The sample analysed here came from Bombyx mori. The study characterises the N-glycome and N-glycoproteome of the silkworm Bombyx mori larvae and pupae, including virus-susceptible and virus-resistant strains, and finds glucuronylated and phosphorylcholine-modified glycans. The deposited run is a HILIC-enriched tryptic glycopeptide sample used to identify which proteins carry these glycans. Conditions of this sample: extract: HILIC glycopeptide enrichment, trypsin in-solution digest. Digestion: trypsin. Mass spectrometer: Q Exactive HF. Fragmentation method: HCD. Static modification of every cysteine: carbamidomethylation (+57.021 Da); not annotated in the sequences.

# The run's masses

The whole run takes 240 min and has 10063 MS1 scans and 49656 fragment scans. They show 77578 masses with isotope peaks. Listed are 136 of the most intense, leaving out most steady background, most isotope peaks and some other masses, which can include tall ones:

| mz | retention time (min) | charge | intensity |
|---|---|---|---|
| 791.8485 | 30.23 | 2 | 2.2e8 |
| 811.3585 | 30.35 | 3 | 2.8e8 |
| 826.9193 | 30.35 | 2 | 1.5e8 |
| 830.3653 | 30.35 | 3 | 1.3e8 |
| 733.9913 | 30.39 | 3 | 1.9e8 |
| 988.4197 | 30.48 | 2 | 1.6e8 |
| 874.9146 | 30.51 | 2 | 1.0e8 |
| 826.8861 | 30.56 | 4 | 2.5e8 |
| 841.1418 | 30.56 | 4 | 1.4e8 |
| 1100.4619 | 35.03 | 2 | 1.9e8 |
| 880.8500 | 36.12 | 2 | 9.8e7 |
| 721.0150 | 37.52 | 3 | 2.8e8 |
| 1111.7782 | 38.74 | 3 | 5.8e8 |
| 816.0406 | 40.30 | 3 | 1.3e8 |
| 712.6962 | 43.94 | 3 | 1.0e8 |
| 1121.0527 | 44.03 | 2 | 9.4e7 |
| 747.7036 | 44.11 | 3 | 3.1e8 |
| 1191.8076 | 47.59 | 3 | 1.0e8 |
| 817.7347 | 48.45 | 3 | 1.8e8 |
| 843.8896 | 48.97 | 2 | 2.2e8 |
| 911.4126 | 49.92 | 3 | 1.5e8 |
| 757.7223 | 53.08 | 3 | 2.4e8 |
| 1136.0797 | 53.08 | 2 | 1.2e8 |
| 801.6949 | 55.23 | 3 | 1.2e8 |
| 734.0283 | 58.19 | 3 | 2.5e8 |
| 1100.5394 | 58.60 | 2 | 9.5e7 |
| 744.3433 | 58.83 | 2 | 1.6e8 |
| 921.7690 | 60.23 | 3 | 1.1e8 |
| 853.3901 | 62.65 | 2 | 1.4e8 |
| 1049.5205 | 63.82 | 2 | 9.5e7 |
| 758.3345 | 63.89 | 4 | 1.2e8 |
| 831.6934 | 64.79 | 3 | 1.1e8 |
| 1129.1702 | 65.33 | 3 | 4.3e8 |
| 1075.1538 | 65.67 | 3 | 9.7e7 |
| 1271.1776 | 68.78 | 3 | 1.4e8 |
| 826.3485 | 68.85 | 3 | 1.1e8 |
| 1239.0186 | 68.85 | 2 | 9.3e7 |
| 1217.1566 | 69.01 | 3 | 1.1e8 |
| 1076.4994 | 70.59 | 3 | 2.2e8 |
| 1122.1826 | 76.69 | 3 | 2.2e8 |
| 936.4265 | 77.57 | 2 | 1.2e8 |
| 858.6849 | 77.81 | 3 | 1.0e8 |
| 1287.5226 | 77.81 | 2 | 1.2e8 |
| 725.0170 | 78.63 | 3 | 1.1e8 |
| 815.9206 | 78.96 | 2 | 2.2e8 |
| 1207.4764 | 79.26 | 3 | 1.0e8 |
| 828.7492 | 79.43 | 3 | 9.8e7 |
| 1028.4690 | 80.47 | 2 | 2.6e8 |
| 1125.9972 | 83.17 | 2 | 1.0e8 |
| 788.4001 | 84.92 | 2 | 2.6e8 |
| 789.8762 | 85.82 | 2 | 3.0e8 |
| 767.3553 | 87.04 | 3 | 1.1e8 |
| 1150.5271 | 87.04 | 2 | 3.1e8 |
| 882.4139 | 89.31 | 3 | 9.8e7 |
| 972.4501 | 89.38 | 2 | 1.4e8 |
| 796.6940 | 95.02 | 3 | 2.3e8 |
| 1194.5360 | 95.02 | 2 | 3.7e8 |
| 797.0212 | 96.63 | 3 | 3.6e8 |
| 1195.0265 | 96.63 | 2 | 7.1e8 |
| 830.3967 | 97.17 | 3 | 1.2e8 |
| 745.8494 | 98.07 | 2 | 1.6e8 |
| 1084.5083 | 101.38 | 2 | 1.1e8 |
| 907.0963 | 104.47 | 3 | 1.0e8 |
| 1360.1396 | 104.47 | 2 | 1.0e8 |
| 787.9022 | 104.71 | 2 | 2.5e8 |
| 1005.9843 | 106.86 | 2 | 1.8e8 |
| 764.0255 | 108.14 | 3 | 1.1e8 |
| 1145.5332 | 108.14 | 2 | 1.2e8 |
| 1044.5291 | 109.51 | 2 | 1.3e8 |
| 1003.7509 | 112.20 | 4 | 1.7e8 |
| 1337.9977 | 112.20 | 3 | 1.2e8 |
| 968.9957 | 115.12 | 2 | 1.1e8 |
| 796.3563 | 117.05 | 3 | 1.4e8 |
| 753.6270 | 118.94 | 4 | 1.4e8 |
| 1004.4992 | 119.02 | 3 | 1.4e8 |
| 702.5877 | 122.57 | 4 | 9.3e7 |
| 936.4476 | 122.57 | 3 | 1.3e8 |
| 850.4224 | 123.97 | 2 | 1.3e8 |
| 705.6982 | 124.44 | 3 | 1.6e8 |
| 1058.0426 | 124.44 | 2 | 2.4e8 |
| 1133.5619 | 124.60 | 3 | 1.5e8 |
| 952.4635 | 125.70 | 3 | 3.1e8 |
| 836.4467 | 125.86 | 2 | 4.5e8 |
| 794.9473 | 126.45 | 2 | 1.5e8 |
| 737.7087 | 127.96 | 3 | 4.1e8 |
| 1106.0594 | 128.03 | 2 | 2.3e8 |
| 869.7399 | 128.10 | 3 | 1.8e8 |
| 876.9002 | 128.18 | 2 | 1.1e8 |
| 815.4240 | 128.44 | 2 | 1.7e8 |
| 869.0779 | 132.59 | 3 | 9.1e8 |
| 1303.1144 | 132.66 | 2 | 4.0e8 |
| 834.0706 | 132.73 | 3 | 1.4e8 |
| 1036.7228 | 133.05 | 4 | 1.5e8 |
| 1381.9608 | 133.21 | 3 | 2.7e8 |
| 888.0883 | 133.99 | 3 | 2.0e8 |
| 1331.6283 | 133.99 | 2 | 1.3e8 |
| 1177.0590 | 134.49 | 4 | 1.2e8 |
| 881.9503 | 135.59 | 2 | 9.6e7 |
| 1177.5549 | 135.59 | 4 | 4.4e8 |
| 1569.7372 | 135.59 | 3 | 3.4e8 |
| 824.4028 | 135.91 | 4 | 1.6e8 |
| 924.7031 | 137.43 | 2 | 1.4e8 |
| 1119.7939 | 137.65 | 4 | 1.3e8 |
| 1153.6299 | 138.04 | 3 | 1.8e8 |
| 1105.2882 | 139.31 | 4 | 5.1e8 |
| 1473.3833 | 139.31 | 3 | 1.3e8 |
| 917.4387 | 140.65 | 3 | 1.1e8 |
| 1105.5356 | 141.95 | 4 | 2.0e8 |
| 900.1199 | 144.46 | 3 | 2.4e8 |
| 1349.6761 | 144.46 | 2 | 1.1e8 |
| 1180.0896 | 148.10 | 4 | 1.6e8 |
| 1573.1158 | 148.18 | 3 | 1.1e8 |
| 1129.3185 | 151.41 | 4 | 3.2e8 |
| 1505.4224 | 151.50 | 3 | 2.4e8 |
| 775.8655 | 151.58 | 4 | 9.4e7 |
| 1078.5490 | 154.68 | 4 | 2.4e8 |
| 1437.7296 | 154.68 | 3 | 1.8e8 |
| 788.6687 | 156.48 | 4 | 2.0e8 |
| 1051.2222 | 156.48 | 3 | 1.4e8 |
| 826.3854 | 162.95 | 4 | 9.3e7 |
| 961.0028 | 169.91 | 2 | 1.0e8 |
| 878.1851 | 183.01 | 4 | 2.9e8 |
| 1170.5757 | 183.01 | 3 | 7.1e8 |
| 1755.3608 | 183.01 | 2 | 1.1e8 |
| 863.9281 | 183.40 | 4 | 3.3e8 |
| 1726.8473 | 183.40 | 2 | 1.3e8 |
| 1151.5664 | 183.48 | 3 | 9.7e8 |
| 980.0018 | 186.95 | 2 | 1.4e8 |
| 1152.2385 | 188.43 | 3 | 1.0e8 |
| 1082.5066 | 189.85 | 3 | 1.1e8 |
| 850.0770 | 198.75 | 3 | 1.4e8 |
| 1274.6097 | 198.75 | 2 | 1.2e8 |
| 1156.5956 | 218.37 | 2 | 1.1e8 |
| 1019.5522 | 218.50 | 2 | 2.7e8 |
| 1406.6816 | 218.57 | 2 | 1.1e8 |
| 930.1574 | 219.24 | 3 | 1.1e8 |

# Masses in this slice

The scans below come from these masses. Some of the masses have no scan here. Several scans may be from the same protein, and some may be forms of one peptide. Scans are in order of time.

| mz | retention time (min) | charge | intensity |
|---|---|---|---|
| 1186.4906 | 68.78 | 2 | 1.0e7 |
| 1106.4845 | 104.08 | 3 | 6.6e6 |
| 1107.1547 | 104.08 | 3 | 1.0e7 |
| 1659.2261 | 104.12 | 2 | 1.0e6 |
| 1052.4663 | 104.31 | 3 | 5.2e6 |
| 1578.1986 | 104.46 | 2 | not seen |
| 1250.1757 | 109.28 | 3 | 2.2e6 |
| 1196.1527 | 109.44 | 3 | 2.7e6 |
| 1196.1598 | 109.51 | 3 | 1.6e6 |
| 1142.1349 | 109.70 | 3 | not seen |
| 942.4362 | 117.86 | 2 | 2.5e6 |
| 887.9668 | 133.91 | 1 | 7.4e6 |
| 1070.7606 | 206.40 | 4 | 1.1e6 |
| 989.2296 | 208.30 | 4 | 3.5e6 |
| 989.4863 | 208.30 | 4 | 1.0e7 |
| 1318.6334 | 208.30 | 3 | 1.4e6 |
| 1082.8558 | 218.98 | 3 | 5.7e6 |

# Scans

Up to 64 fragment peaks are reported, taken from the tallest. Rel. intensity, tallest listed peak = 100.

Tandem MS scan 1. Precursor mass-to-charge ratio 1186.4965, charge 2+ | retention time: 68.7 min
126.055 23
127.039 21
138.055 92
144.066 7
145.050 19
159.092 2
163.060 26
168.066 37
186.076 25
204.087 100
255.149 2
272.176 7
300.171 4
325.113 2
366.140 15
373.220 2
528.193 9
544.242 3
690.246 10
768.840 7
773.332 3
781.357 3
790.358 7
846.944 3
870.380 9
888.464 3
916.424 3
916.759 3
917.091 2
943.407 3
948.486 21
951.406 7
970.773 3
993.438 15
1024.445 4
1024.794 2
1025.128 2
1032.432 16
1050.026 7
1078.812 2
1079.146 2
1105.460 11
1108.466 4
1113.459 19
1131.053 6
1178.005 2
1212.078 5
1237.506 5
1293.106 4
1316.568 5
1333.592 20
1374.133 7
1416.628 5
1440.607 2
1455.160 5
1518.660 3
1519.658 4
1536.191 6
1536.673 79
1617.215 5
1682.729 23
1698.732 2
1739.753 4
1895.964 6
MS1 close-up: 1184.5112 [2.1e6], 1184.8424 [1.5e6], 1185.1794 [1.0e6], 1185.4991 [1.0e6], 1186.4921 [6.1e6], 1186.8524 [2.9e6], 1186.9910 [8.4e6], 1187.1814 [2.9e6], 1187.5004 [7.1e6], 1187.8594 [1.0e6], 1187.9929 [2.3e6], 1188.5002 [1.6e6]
Annotated peaks:
mz,ion
138.055,HexNAc fragment
144.066,HexNAc fragment
159.092,imm. W
168.066,HexNAc-2H2O
186.076,HexNAc-H2O
204.087,HexNAc
272.176,a2
300.171,b2
366.140,HexHexNAc
528.193,Hex2HexNAc
544.242,b4
768.840,Y1²⁺
773.332,y7-NH3
790.358,y7
870.380,Y2²⁺
943.407,Y2+Fuc²⁺
951.406,Y3²⁺
1032.432,Y4²⁺
1113.459,Y5²⁺
1333.592,Y0
1536.673,Y1
1682.729,Y1+Fuc
1739.753,Y2
Ranking:
1. WLEDPDSNETK plus an N-glycan near 1038 Da; its composition is open | 0.90

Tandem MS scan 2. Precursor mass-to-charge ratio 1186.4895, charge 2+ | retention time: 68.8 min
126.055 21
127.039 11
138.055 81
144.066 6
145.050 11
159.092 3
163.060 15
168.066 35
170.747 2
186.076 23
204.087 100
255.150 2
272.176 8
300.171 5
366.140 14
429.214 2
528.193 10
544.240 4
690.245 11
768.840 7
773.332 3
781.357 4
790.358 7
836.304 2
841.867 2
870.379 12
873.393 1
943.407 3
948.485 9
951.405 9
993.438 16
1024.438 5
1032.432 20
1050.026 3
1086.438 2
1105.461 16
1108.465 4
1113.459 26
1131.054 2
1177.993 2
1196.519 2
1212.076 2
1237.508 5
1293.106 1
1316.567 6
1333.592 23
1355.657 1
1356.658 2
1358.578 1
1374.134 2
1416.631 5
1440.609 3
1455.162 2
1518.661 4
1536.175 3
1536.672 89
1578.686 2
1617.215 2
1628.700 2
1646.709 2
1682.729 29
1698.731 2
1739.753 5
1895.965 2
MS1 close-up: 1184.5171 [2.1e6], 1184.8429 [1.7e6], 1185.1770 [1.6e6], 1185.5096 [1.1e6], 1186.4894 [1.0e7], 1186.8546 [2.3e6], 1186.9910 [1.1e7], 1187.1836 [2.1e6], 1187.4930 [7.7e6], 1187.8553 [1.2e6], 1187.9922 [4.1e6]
Annotated peaks:
mz,ion
138.055,HexNAc fragment
144.066,HexNAc fragment
159.092,imm. W
168.066,HexNAc-2H2O
186.076,HexNAc-H2O
204.087,HexNAc
272.176,a2
300.171,b2
366.140,HexHexNAc
429.214,b3
528.193,Hex2HexNAc
544.240,b4
768.840,Y1²⁺
773.332,y7-NH3
790.358,y7
841.867,Y1+Fuc²⁺
870.379,Y2²⁺
943.407,Y2+Fuc²⁺
951.405,Y3²⁺
1032.432,Y4²⁺
1086.438,b9
1113.459,Y5²⁺
1333.592,Y0
1536.672,Y1
1682.729,Y1+Fuc
1739.753,Y2
Ranking:
1. WLEDPDSN(HexNAc2Hex3Fuc1)ETK | 0.90

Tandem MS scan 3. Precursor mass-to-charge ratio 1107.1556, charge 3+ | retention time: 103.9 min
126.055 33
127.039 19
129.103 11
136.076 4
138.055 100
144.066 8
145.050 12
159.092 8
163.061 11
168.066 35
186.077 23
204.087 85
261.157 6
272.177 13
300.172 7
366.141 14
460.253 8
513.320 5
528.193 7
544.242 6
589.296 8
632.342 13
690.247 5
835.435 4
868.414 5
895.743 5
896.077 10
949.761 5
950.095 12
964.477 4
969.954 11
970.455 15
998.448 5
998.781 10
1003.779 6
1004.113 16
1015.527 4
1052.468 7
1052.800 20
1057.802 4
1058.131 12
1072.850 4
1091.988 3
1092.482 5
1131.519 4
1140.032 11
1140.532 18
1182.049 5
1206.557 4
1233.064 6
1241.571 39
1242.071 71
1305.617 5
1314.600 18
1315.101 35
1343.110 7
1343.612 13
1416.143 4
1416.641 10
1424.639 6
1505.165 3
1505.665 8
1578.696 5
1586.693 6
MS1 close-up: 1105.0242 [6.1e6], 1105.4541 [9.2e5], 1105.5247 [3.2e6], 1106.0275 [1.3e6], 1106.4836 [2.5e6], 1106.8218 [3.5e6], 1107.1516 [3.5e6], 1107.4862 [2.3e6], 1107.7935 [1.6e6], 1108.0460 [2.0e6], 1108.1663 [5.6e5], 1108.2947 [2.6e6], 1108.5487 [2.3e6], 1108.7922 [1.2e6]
Annotated peaks:
mz,ion
129.103,y1-H2O
138.055,HexNAc fragment
144.066,HexNAc fragment
159.092,imm. W
168.066,HexNAc-2H2O
186.077,HexNAc-H2O
204.087,HexNAc
261.157,y2
272.177,a2
300.172,b2
366.141,HexHexNAc
460.253,y4
528.193,Hex2HexNAc
544.242,b4
589.296,y5
835.435,y7
868.414,y15²⁺
895.743,Y2³⁺
896.077,Y2³⁺ 13C
949.761,Y3³⁺
950.095,Y3³⁺ 13C
964.477,y8
1003.779,Y4³⁺
1004.113,Y4³⁺ 13C
1057.802,Y5³⁺
1058.131,Y5³⁺ 13C
1140.032,Y0²⁺
1140.532,Y0²⁺ 13C
1241.571,Y1²⁺
1242.071,Y1²⁺ 13C
1314.600,Y1+Fuc²⁺
1315.101,Y1+Fuc²⁺ 13C
1343.110,Y2²⁺
1343.612,Y2²⁺ 13C
1416.143,Y2+Fuc²⁺
1416.641,Y2+Fuc²⁺ 13C
1505.165,Y4²⁺
1505.665,Y4²⁺ 13C
Ranking:
1. WLEDPDSNETKEFVEAQNK plus an N-glycan near 1038 Da; its composition is open, taking the precursor as the M+2 isotope peak | 0.90

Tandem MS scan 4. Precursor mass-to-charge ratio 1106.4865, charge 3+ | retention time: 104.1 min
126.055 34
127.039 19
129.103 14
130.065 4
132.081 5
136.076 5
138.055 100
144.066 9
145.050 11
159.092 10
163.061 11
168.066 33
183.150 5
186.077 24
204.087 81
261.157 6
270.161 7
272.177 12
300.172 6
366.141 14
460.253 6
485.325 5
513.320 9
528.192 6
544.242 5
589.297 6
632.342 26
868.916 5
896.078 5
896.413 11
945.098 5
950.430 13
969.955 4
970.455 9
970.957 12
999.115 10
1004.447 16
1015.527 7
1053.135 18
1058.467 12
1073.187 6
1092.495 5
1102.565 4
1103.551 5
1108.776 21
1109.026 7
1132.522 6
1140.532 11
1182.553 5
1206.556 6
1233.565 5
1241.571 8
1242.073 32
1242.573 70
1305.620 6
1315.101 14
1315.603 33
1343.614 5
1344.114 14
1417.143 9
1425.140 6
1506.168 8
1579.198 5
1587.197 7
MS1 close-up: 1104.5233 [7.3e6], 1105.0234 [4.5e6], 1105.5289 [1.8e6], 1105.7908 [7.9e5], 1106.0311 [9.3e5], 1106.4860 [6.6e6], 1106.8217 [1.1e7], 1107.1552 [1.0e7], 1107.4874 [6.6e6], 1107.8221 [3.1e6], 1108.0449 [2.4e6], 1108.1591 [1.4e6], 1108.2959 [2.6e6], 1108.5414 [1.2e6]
Annotated peaks: -
Ranking: no confident match

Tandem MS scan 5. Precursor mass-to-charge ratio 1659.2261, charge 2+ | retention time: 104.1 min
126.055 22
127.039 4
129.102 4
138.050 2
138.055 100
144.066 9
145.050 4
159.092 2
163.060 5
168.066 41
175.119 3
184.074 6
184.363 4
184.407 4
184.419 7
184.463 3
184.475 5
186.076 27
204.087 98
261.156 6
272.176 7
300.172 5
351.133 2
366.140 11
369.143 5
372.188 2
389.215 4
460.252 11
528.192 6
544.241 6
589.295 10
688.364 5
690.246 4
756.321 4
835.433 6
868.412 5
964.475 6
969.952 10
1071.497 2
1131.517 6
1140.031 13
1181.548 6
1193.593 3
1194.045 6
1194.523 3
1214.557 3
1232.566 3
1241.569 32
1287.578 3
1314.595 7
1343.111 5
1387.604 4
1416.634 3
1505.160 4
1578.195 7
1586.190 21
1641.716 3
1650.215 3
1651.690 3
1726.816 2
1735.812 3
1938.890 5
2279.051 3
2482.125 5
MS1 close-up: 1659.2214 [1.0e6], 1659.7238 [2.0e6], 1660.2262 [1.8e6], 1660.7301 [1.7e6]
Annotated peaks:
mz,ion
129.102,y1-H2O
138.055,HexNAc fragment
144.066,HexNAc fragment
159.092,imm. W
168.066,HexNAc-2H2O
186.076,HexNAc-H2O
204.087,HexNAc
261.156,y2
272.176,a2
300.172,b2
366.140,HexHexNAc
372.188,y3-NH3
389.215,y3
460.252,y4
528.192,Hex2HexNAc
544.241,b4
589.295,y5
688.364,y6
756.321,b6
835.433,y7
868.412,y15²⁺
964.475,y8
1140.031,Y0²⁺
1241.569,Y1²⁺
1314.595,Y1+Fuc²⁺
1343.111,Y2²⁺
1505.160,Y4²⁺
1586.190,Y5²⁺
1735.812,y15
2279.051,Y0
2482.125,Y1
Ranking:
1. WLEDPDSNETKEFVEAQNK carrying about 1038 Da of N-glycan of unsettled composition | 0.90

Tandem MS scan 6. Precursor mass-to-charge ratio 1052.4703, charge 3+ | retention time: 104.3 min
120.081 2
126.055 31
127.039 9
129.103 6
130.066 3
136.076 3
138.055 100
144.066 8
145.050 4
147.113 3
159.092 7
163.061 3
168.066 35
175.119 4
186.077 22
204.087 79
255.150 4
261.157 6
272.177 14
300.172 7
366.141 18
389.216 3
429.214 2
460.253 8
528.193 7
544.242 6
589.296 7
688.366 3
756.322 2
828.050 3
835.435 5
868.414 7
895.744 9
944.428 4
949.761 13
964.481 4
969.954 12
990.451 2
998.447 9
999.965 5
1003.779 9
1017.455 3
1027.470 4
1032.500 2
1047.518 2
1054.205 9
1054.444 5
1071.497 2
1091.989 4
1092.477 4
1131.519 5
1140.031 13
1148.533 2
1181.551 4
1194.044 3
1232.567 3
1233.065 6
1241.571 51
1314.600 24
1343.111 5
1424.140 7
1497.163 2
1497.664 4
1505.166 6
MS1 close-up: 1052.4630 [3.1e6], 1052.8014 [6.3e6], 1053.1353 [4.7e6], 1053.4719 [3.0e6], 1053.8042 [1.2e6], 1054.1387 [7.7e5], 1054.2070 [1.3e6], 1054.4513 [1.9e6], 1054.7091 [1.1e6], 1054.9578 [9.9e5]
Annotated peaks:
mz,ion
120.081,imm. F
129.103,y1-H2O
138.055,HexNAc fragment
144.066,HexNAc fragment
147.113,y1
159.092,imm. W
168.066,HexNAc-2H2O
186.077,HexNAc-H2O
204.087,HexNAc
261.157,y2
272.177,a2
300.172,b2
366.141,HexHexNAc
389.216,y3
429.214,b3
460.253,y4
528.193,Hex2HexNAc
544.242,b4
589.296,y5
688.366,y6
756.322,b6
828.050,Y1³⁺
835.435,y7
868.414,y15²⁺
895.744,Y2³⁺
944.428,Y2+Fuc³⁺
949.761,Y3³⁺
964.481,y8
990.451,y17²⁺
1003.779,Y4³⁺
1140.031,Y0²⁺
1241.571,Y1²⁺
1314.600,Y1+Fuc²⁺
1343.111,Y2²⁺
1424.140,Y3²⁺
1505.166,Y4²⁺
Ranking:
1. WLEDPDSNETKEFVEAQNK, glycosylated (about 876 Da of glycan, composition uncertain) | 0.90

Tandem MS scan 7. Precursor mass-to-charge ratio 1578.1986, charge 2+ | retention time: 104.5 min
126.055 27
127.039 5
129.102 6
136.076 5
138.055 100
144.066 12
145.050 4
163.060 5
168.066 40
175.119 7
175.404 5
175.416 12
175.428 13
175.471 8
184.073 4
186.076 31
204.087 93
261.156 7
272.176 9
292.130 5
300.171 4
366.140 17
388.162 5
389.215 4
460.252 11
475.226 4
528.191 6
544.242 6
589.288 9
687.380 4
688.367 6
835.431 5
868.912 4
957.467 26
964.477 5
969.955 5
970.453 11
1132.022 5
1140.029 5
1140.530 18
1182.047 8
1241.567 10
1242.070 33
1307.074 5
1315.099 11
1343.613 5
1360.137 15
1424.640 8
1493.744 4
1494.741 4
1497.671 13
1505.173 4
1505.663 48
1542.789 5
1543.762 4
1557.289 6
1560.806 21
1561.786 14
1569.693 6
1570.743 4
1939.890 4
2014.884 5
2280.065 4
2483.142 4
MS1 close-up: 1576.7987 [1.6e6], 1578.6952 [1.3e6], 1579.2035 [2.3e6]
Annotated peaks:
mz,ion
129.102,y1-H2O
138.055,HexNAc fragment
144.066,HexNAc fragment
168.066,HexNAc-2H2O
186.076,HexNAc-H2O
204.087,HexNAc
261.156,y2
272.176,a2
300.171,b2
366.140,HexHexNAc
389.215,y3
460.252,y4
528.191,Hex2HexNAc
544.242,b4
589.288,y5
688.367,y6
835.431,y7
964.477,y8
1140.029,Y0²⁺
1241.567,Y1²⁺
1505.173,Y4²⁺
Ranking:
1. WLEDPDSNETKEFVEAQNK with an N-glycan of about 876 Da, composition not settled | 0.90

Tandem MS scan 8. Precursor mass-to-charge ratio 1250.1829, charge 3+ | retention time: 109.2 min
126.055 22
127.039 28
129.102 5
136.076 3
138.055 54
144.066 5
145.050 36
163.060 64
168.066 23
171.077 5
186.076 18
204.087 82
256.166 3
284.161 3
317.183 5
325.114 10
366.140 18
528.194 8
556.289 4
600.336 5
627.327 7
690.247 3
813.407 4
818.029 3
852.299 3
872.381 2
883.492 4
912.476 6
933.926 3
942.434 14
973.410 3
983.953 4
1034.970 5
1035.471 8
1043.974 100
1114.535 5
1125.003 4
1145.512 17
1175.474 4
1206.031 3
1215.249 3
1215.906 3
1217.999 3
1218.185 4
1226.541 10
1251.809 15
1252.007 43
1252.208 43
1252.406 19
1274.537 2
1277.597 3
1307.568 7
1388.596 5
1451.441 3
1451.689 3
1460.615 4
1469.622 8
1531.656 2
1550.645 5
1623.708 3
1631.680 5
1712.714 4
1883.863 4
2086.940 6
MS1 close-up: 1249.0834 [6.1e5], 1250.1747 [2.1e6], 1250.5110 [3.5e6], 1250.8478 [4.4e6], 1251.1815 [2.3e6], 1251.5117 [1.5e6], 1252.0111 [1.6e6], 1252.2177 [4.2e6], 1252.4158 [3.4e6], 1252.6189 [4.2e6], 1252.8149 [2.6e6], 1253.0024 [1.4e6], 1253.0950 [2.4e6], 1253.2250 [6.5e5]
Annotated peaks:
mz,ion
129.102,y1-H2O
136.076,imm. Y
138.055,HexNAc fragment
144.066,HexNAc fragment
168.066,HexNAc-2H2O
186.076,HexNAc-H2O
204.087,HexNAc
366.140,HexHexNAc
528.194,Hex2HexNAc
556.289,b5
627.327,b6
813.407,b7
818.029,Y3³⁺
912.476,b8
942.434,Y0²⁺
1043.974,Y1²⁺
1114.535,b10
1145.512,Y2²⁺
1226.541,Y3²⁺
1277.597,b11
1307.568,Y4²⁺
1388.596,Y5²⁺
1623.708,b15
1883.863,Y0
2086.940,Y1
Ranking:
1. FTIGHAWVSDYGSSDNK with an N-glycan of about 1865 Da, composition not settled | 0.90

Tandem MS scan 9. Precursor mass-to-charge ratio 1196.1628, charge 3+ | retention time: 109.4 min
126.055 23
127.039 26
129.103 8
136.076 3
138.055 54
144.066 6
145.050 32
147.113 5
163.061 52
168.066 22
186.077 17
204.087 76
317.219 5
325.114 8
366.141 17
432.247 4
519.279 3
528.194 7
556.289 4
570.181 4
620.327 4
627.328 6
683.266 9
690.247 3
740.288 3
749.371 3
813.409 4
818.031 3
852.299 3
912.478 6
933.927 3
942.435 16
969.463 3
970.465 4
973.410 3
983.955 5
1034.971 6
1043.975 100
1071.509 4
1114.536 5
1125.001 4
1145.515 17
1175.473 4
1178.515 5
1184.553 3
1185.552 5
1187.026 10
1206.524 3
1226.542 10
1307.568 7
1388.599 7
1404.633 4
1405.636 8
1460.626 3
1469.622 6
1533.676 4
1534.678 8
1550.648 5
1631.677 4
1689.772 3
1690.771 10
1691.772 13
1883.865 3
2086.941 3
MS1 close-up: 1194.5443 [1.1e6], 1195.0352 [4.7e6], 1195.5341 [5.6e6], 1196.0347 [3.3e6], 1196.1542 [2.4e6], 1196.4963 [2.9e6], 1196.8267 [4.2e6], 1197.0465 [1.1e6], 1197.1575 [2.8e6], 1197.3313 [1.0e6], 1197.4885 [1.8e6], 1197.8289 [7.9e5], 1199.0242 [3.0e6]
Annotated peaks:
mz,ion
129.103,y1-H2O
136.076,imm. Y
138.055,HexNAc fragment
144.066,HexNAc fragment
147.113,y1
168.066,HexNAc-2H2O
186.077,HexNAc-H2O
204.087,HexNAc
366.141,HexHexNAc
528.194,Hex2HexNAc
556.289,b5
627.328,b6
813.409,b7
818.031,Y3³⁺
912.478,b8
942.435,Y0²⁺
1043.975,Y1²⁺
1114.536,b10
1145.515,Y2²⁺
1226.542,Y3²⁺
1307.568,Y4²⁺
1388.599,Y5²⁺
1883.865,Y0
2086.941,Y1
Ranking:
1. FTIGHAWVSDYGSSDNK plus an N-glycan near 1703 Da; its composition is open | 0.90

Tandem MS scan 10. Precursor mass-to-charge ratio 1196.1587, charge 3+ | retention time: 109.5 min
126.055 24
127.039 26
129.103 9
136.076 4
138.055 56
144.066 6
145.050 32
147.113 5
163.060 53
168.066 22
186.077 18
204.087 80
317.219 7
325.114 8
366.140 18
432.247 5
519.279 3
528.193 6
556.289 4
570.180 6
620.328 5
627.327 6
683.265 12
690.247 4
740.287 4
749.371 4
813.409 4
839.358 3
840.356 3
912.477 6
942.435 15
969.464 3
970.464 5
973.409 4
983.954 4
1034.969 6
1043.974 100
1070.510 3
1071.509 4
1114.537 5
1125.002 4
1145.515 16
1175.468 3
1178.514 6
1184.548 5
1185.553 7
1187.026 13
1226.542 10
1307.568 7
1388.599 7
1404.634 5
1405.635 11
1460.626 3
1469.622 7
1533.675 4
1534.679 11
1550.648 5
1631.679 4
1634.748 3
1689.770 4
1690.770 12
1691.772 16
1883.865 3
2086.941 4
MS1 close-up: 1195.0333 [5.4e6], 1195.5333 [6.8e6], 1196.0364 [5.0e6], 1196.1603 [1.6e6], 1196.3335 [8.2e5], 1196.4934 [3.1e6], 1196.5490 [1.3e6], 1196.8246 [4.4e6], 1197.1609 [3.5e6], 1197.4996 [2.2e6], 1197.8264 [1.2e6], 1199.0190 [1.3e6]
Annotated peaks:
mz,ion
129.103,y1-H2O
136.076,imm. Y
138.055,HexNAc fragment
144.066,HexNAc fragment
147.113,y1
168.066,HexNAc-2H2O
186.077,HexNAc-H2O
204.087,HexNAc
366.140,HexHexNAc
528.193,Hex2HexNAc
556.289,b5
627.327,b6
813.409,b7
912.477,b8
942.435,Y0²⁺
1043.974,Y1²⁺
1114.537,b10
1145.515,Y2²⁺
1226.542,Y3²⁺
1307.568,Y4²⁺
1388.599,Y5²⁺
1883.865,Y0
2086.941,Y1
Ranking:
1. FTIGHAWVSDYGSSDN(HexNAc2Hex8)K | 0.90

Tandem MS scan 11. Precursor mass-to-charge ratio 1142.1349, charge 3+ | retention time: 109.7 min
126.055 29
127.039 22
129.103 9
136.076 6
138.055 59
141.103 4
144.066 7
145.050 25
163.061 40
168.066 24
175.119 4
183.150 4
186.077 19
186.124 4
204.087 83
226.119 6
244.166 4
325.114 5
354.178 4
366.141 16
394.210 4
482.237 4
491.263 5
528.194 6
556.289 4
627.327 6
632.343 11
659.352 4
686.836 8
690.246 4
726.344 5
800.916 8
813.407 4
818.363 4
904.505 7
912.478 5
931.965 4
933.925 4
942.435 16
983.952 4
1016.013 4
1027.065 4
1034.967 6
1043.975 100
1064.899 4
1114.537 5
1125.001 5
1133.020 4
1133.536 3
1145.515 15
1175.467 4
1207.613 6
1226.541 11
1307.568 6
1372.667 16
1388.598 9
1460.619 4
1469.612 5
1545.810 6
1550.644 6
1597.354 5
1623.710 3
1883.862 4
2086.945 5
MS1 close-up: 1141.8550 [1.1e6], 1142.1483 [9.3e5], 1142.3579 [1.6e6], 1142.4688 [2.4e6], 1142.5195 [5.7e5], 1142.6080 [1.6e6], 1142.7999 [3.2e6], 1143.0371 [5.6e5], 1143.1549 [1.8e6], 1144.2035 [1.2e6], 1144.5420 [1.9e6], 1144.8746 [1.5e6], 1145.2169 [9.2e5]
Annotated peaks:
mz,ion
129.103,y1-H2O
136.076,imm. Y
138.055,HexNAc fragment
144.066,HexNAc fragment
168.066,HexNAc-2H2O
186.077,HexNAc-H2O
204.087,HexNAc
366.141,HexHexNAc
528.194,Hex2HexNAc
556.289,b5
627.327,b6
813.407,b7
912.478,b8
942.435,Y0²⁺
1043.975,Y1²⁺
1114.537,b10
1145.515,Y2²⁺
1226.541,Y3²⁺
1307.568,Y4²⁺
1388.598,Y5²⁺
1623.710,b15
1883.862,Y0
2086.945,Y1
Ranking:
1. FTIGHAWVSDYGSSDN(HexNAc2Hex7)K | 0.90

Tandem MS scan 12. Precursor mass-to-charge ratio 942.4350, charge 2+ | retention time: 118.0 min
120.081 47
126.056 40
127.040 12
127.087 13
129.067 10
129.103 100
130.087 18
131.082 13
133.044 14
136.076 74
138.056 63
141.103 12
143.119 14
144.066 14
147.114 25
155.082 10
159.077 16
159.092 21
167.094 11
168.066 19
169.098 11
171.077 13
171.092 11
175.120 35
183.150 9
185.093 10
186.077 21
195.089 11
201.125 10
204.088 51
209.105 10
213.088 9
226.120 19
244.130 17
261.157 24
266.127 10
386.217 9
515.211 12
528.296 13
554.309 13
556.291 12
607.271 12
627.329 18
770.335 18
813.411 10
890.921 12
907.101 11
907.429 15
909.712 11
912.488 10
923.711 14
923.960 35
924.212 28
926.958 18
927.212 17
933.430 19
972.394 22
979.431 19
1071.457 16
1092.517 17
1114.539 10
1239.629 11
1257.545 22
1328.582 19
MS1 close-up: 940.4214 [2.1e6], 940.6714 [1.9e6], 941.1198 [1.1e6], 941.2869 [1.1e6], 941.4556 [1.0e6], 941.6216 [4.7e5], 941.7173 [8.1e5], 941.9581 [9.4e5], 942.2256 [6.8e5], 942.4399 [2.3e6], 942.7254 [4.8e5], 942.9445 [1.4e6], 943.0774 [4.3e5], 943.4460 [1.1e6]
Annotated peaks:
mz,ion
120.081,imm. F
129.103,y1-H2O
130.087,y1-NH3
136.076,imm. Y
147.114,y1
159.092,imm. W
244.130,y2-NH3
261.157,y2
266.127,internal GHA
528.296,a5
556.291,b5
607.271,y6
627.329,b6
770.335,y7
813.411,b7
933.430,p-H2O²⁺
972.394,y9
1071.457,y10
1114.539,b10
1257.545,y11
1328.582,y12
Ranking:
1. FTIGHAWVSDYGSSDNK | 0.99

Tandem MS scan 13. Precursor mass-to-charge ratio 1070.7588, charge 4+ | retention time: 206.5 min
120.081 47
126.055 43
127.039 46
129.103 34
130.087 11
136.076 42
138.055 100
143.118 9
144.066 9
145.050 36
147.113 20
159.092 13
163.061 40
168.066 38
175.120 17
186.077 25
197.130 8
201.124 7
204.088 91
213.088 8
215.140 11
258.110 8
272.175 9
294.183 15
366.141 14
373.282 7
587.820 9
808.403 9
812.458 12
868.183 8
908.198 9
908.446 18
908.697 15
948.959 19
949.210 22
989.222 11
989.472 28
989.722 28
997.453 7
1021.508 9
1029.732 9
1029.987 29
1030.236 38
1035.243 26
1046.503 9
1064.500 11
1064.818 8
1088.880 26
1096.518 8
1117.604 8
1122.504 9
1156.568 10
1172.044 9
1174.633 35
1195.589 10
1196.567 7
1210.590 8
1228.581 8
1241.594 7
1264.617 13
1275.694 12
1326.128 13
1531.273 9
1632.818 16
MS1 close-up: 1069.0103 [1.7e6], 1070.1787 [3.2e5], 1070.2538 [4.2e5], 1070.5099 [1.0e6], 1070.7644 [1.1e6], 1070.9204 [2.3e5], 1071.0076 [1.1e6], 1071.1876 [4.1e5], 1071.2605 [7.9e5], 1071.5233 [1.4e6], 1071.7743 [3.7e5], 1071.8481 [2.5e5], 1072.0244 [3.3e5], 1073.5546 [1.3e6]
Annotated peaks:
mz,ion
120.081,imm. F
129.103,y1-H2O
130.087,y1-NH3
136.076,imm. Y
138.055,HexNAc fragment
144.066,HexNAc fragment
147.113,y1
168.066,HexNAc-2H2O
186.077,HexNAc-H2O
197.130,internal LT-H2O
204.088,HexNAc
215.140,internal LT
294.183,y2
366.141,HexHexNAc
587.820,y10²⁺
808.403,y6
908.198,Y3⁴⁺
908.446,Y3⁴⁺ 13C
908.697,Y3⁴⁺ 13C2
989.222,Y5⁴⁺
989.472,Y5⁴⁺ 13C
989.722,Y5⁴⁺ 13C2
1021.508,b17²⁺
1088.880,Y1³⁺
1156.568,Y2³⁺
1174.633,y10
1210.590,Y3³⁺
1264.617,Y4³⁺
1531.273,Y0²⁺
1632.818,Y1²⁺
Ranking:
1. KNQTEIFYHFMSFLTPGVIYHVDFK, glycosylated (about 1216 Da of glycan, composition uncertain), taking the precursor as the M+2 isotope peak | 0.90

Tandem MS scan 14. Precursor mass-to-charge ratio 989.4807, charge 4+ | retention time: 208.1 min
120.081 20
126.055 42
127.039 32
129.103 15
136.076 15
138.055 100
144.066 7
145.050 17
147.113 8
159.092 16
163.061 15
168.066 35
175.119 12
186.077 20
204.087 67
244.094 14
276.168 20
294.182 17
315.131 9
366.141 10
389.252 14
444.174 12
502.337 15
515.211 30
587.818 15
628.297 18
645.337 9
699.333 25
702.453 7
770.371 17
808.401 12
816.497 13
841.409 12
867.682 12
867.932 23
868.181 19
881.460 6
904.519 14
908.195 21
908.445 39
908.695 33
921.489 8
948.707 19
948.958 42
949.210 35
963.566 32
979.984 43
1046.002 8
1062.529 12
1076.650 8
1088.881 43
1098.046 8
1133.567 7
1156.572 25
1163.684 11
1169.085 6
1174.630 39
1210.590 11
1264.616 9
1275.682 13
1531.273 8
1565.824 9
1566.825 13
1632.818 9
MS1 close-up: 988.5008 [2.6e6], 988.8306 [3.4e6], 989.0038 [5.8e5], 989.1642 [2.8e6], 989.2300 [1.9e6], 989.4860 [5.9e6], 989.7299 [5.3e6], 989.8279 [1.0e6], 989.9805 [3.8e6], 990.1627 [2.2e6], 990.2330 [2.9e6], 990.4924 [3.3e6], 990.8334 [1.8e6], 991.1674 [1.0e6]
Annotated peaks:
mz,ion
120.081,imm. F
129.103,y1-H2O
136.076,imm. Y
138.055,HexNAc fragment
144.066,HexNAc fragment
147.113,y1
168.066,HexNAc-2H2O
186.077,HexNAc-H2O
204.087,HexNAc
294.182,y2
366.141,HexHexNAc
587.818,y10²⁺
645.337,y5
808.401,y6
867.682,Y2⁴⁺
867.932,Y2⁴⁺ 13C
868.181,Y2⁴⁺ 13C2
908.195,Y3⁴⁺
908.445,Y3⁴⁺ 13C
908.695,Y3⁴⁺ 13C2
921.489,y7
948.707,Y4⁴⁺
948.958,Y4⁴⁺ 13C
949.210,Y4⁴⁺ 13C2
1062.529,b18-NH3²⁺
1088.881,Y1³⁺
1156.572,Y2³⁺
1174.630,y10
1210.590,Y3³⁺
1264.616,Y4³⁺
1275.682,y11
1531.273,Y0²⁺
1632.818,Y1²⁺
Ranking:
1. KNQTEIFYHFMSFLTPGVIYHVDFK with an N-glycan of about 892 Da, composition not settled, taking the precursor as the M+1 isotope peak | 0.90

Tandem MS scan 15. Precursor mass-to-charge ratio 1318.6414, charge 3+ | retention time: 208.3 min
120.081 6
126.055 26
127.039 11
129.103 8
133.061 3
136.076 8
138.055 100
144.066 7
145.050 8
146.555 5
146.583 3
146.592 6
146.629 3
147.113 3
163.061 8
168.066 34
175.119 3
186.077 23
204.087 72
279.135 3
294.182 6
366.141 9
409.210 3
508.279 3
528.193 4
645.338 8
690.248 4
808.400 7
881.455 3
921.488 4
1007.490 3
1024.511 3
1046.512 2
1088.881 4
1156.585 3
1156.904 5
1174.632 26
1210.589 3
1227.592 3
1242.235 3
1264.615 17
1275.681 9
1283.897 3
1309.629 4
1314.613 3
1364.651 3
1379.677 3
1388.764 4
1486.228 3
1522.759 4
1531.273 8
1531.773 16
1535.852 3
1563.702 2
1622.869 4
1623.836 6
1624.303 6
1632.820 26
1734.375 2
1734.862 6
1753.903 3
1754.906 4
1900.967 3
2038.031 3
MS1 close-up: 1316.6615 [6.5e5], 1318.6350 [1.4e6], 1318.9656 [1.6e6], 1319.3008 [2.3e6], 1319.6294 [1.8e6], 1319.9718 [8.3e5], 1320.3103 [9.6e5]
Annotated peaks:
mz,ion
120.081,imm. F
129.103,y1-H2O
136.076,imm. Y
138.055,HexNAc fragment
144.066,HexNAc fragment
147.113,y1
168.066,HexNAc-2H2O
186.077,HexNAc-H2O
204.087,HexNAc
294.182,y2
366.141,HexHexNAc
409.210,y3
508.279,y4
528.193,Hex2HexNAc
645.338,y5
808.400,y6
921.488,y7
1007.490,b8-NH3
1024.511,b8
1088.881,Y1³⁺
1174.632,y10
1210.589,Y3³⁺
1264.615,Y4³⁺
1275.681,y11
1388.764,y12
1531.273,Y0²⁺
1531.773,Y0²⁺ 13C
1622.869,y14
1632.820,Y1²⁺
1753.903,y15
1754.906,y15 13C
1900.967,y16
2038.031,y17
Ranking:
1. KNQTEIFYHFMSFLTPGVIYHVDFK plus an N-glycan near 892 Da; its composition is open | 0.90

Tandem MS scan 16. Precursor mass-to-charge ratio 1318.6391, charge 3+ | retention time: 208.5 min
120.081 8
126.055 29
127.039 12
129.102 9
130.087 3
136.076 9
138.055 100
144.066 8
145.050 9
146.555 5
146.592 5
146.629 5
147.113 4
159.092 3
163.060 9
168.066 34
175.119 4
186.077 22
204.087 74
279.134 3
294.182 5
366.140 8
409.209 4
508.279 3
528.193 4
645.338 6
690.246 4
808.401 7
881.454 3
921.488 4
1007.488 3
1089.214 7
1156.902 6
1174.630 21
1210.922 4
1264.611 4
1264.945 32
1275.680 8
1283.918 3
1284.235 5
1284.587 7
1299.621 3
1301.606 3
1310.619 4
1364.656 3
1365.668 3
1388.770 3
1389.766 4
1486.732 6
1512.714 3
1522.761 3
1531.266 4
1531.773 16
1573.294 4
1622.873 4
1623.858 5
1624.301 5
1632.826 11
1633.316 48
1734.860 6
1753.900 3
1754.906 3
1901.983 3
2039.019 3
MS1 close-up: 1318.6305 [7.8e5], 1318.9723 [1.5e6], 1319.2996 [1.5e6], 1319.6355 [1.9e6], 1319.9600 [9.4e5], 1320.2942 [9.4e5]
Annotated peaks:
mz,ion
120.081,imm. F
129.102,y1-H2O
130.087,y1-NH3
136.076,imm. Y
138.055,HexNAc fragment
144.066,HexNAc fragment
147.113,y1
168.066,HexNAc-2H2O
186.077,HexNAc-H2O
204.087,HexNAc
294.182,y2
366.140,HexHexNAc
409.209,y3
508.279,y4
528.193,Hex2HexNAc
645.338,y5
808.401,y6
921.488,y7
1007.488,b8-NH3
1174.630,y10
1264.611,Y4³⁺
1275.680,y11
1388.770,y12
1389.766,y12 13C
1531.266,Y0²⁺
1622.873,y14
1632.826,Y1²⁺
1753.900,y15
1754.906,y15 13C
Ranking:
1. KNQTEIFYHFMSFLTPGVIYHVDFK plus an N-glycan near 892 Da; its composition is open | 0.90

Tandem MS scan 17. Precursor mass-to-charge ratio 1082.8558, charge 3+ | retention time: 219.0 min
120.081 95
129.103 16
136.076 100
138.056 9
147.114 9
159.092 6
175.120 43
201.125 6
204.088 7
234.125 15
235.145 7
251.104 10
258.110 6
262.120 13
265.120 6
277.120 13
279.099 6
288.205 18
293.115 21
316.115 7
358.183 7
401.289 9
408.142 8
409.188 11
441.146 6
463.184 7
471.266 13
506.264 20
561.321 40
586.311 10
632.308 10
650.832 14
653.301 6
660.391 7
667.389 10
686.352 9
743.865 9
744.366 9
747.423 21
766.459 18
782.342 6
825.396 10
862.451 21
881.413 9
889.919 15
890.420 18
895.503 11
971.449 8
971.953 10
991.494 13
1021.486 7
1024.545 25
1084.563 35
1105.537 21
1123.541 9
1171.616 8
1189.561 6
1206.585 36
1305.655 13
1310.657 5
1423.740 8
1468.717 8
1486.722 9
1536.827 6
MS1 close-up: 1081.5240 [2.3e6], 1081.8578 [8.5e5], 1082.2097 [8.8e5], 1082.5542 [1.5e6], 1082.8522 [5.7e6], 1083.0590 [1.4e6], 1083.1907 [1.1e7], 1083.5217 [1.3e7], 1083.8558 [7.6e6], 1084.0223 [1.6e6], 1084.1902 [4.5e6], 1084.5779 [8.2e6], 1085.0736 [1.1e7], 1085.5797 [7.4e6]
Annotated peaks:
mz,ion
120.081,imm. F
136.076,imm. Y
175.120,y1
201.125,internal VT
251.104,internal DY-CO
265.120,internal YE-CO
277.120,internal EF
279.099,internal DY
288.205,y2
293.115,internal YE
316.115,internal EAD
358.183,internal PLM(ox)
401.289,y3
408.142,internal DYE
463.184,internal FEAD
471.266,b4
561.321,y4
660.391,y5
667.389,b6
747.423,y6
766.459,b7
862.451,y7
895.503,b8
991.494,y8
1024.545,b9
1105.537,y9
1171.616,b10
1189.561,y10-NH3
1206.585,y10
1305.655,y11
1468.717,y12
1486.722,b13
Ranking:
1. LPLM(ox)PVVEEFEADYEYVTNEDSVCIIR | 0.98

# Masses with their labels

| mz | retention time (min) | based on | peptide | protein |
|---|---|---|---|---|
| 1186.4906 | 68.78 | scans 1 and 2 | WLEDPDSNETK, glycosylated (about 1038 Da of glycan, composition uncertain) | Prolyl endopeptidase (A0A8R2LWT0) |
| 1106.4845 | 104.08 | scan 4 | unlabelled | - |
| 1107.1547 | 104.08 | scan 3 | WLEDPDSNETKEFVEAQNK, glycosylated (about 1038 Da of glycan, composition uncertain), taking the precursor as the M+2 isotope peak | Prolyl endopeptidase (A0A8R2LWT0) |
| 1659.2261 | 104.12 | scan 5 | WLEDPDSNETKEFVEAQNK carrying about 1038 Da of N-glycan of unsettled composition | Prolyl endopeptidase (A0A8R2LWT0) |
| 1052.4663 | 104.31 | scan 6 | WLEDPDSNETKEFVEAQNK with an N-glycan of about 876 Da, composition not settled | Prolyl endopeptidase (A0A8R2LWT0) |
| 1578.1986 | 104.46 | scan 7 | WLEDPDSNETKEFVEAQNK carrying about 876 Da of N-glycan of unsettled composition | Prolyl endopeptidase (A0A8R2LWT0) |
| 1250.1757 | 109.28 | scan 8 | FTIGHAWVSDYGSSDNK, glycosylated (about 1865 Da of glycan, composition uncertain) | Prolyl endopeptidase (A0A8R2LWT0) |
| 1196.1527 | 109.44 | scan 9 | FTIGHAWVSDYGSSDNK with an N-glycan of about 1703 Da, composition not settled | Prolyl endopeptidase (A0A8R2LWT0) |
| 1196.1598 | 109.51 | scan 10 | FTIGHAWVSDYGSSDN(HexNAc2Hex8)K | Prolyl endopeptidase (A0A8R2LWT0) |
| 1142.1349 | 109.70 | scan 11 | FTIGHAWVSDYGSSDN(HexNAc2Hex7)K | Prolyl endopeptidase (A0A8R2LWT0) |
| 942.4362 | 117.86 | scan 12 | FTIGHAWVSDYGSSDNK | Prolyl endopeptidase (A0A8R2LWT0) |
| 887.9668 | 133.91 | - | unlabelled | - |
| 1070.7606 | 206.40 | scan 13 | KNQTEIFYHFMSFLTPGVIYHVDFK carrying about 1216 Da of N-glycan of unsettled composition, taking the precursor as the M+2 isotope peak | Prolyl endopeptidase (A0A8R2LWT0) |
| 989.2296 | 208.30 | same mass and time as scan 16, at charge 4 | KNQTEIFYHFMSFLTPGVIYHVDFK carrying about 892 Da of N-glycan of unsettled composition | Prolyl endopeptidase (A0A8R2LWT0) |
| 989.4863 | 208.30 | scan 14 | KNQTEIFYHFMSFLTPGVIYHVDFK carrying about 892 Da of N-glycan of unsettled composition, taking the precursor as the M+1 isotope peak | Prolyl endopeptidase (A0A8R2LWT0) |
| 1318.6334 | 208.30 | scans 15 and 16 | KNQTEIFYHFMSFLTPGVIYHVDFK, glycosylated (about 892 Da of glycan, composition uncertain) | Prolyl endopeptidase (A0A8R2LWT0) |
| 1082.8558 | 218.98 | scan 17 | LPLM(ox)PVVEEFEADYEYVTNEDSVCIIR | Prolyl endopeptidase (A0A8R2LWT0) |

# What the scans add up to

- Scans 1, 2, 3, 5, 6, 7, 8, 9, 10, 11, 12, 13, 14, 15, 16 and 17: 5 peptides of Prolyl endopeptidase (A0A8R2LWT0). These scans cover residues 88-106, 333-359, 445-469 and 645-661 of its 766 residues.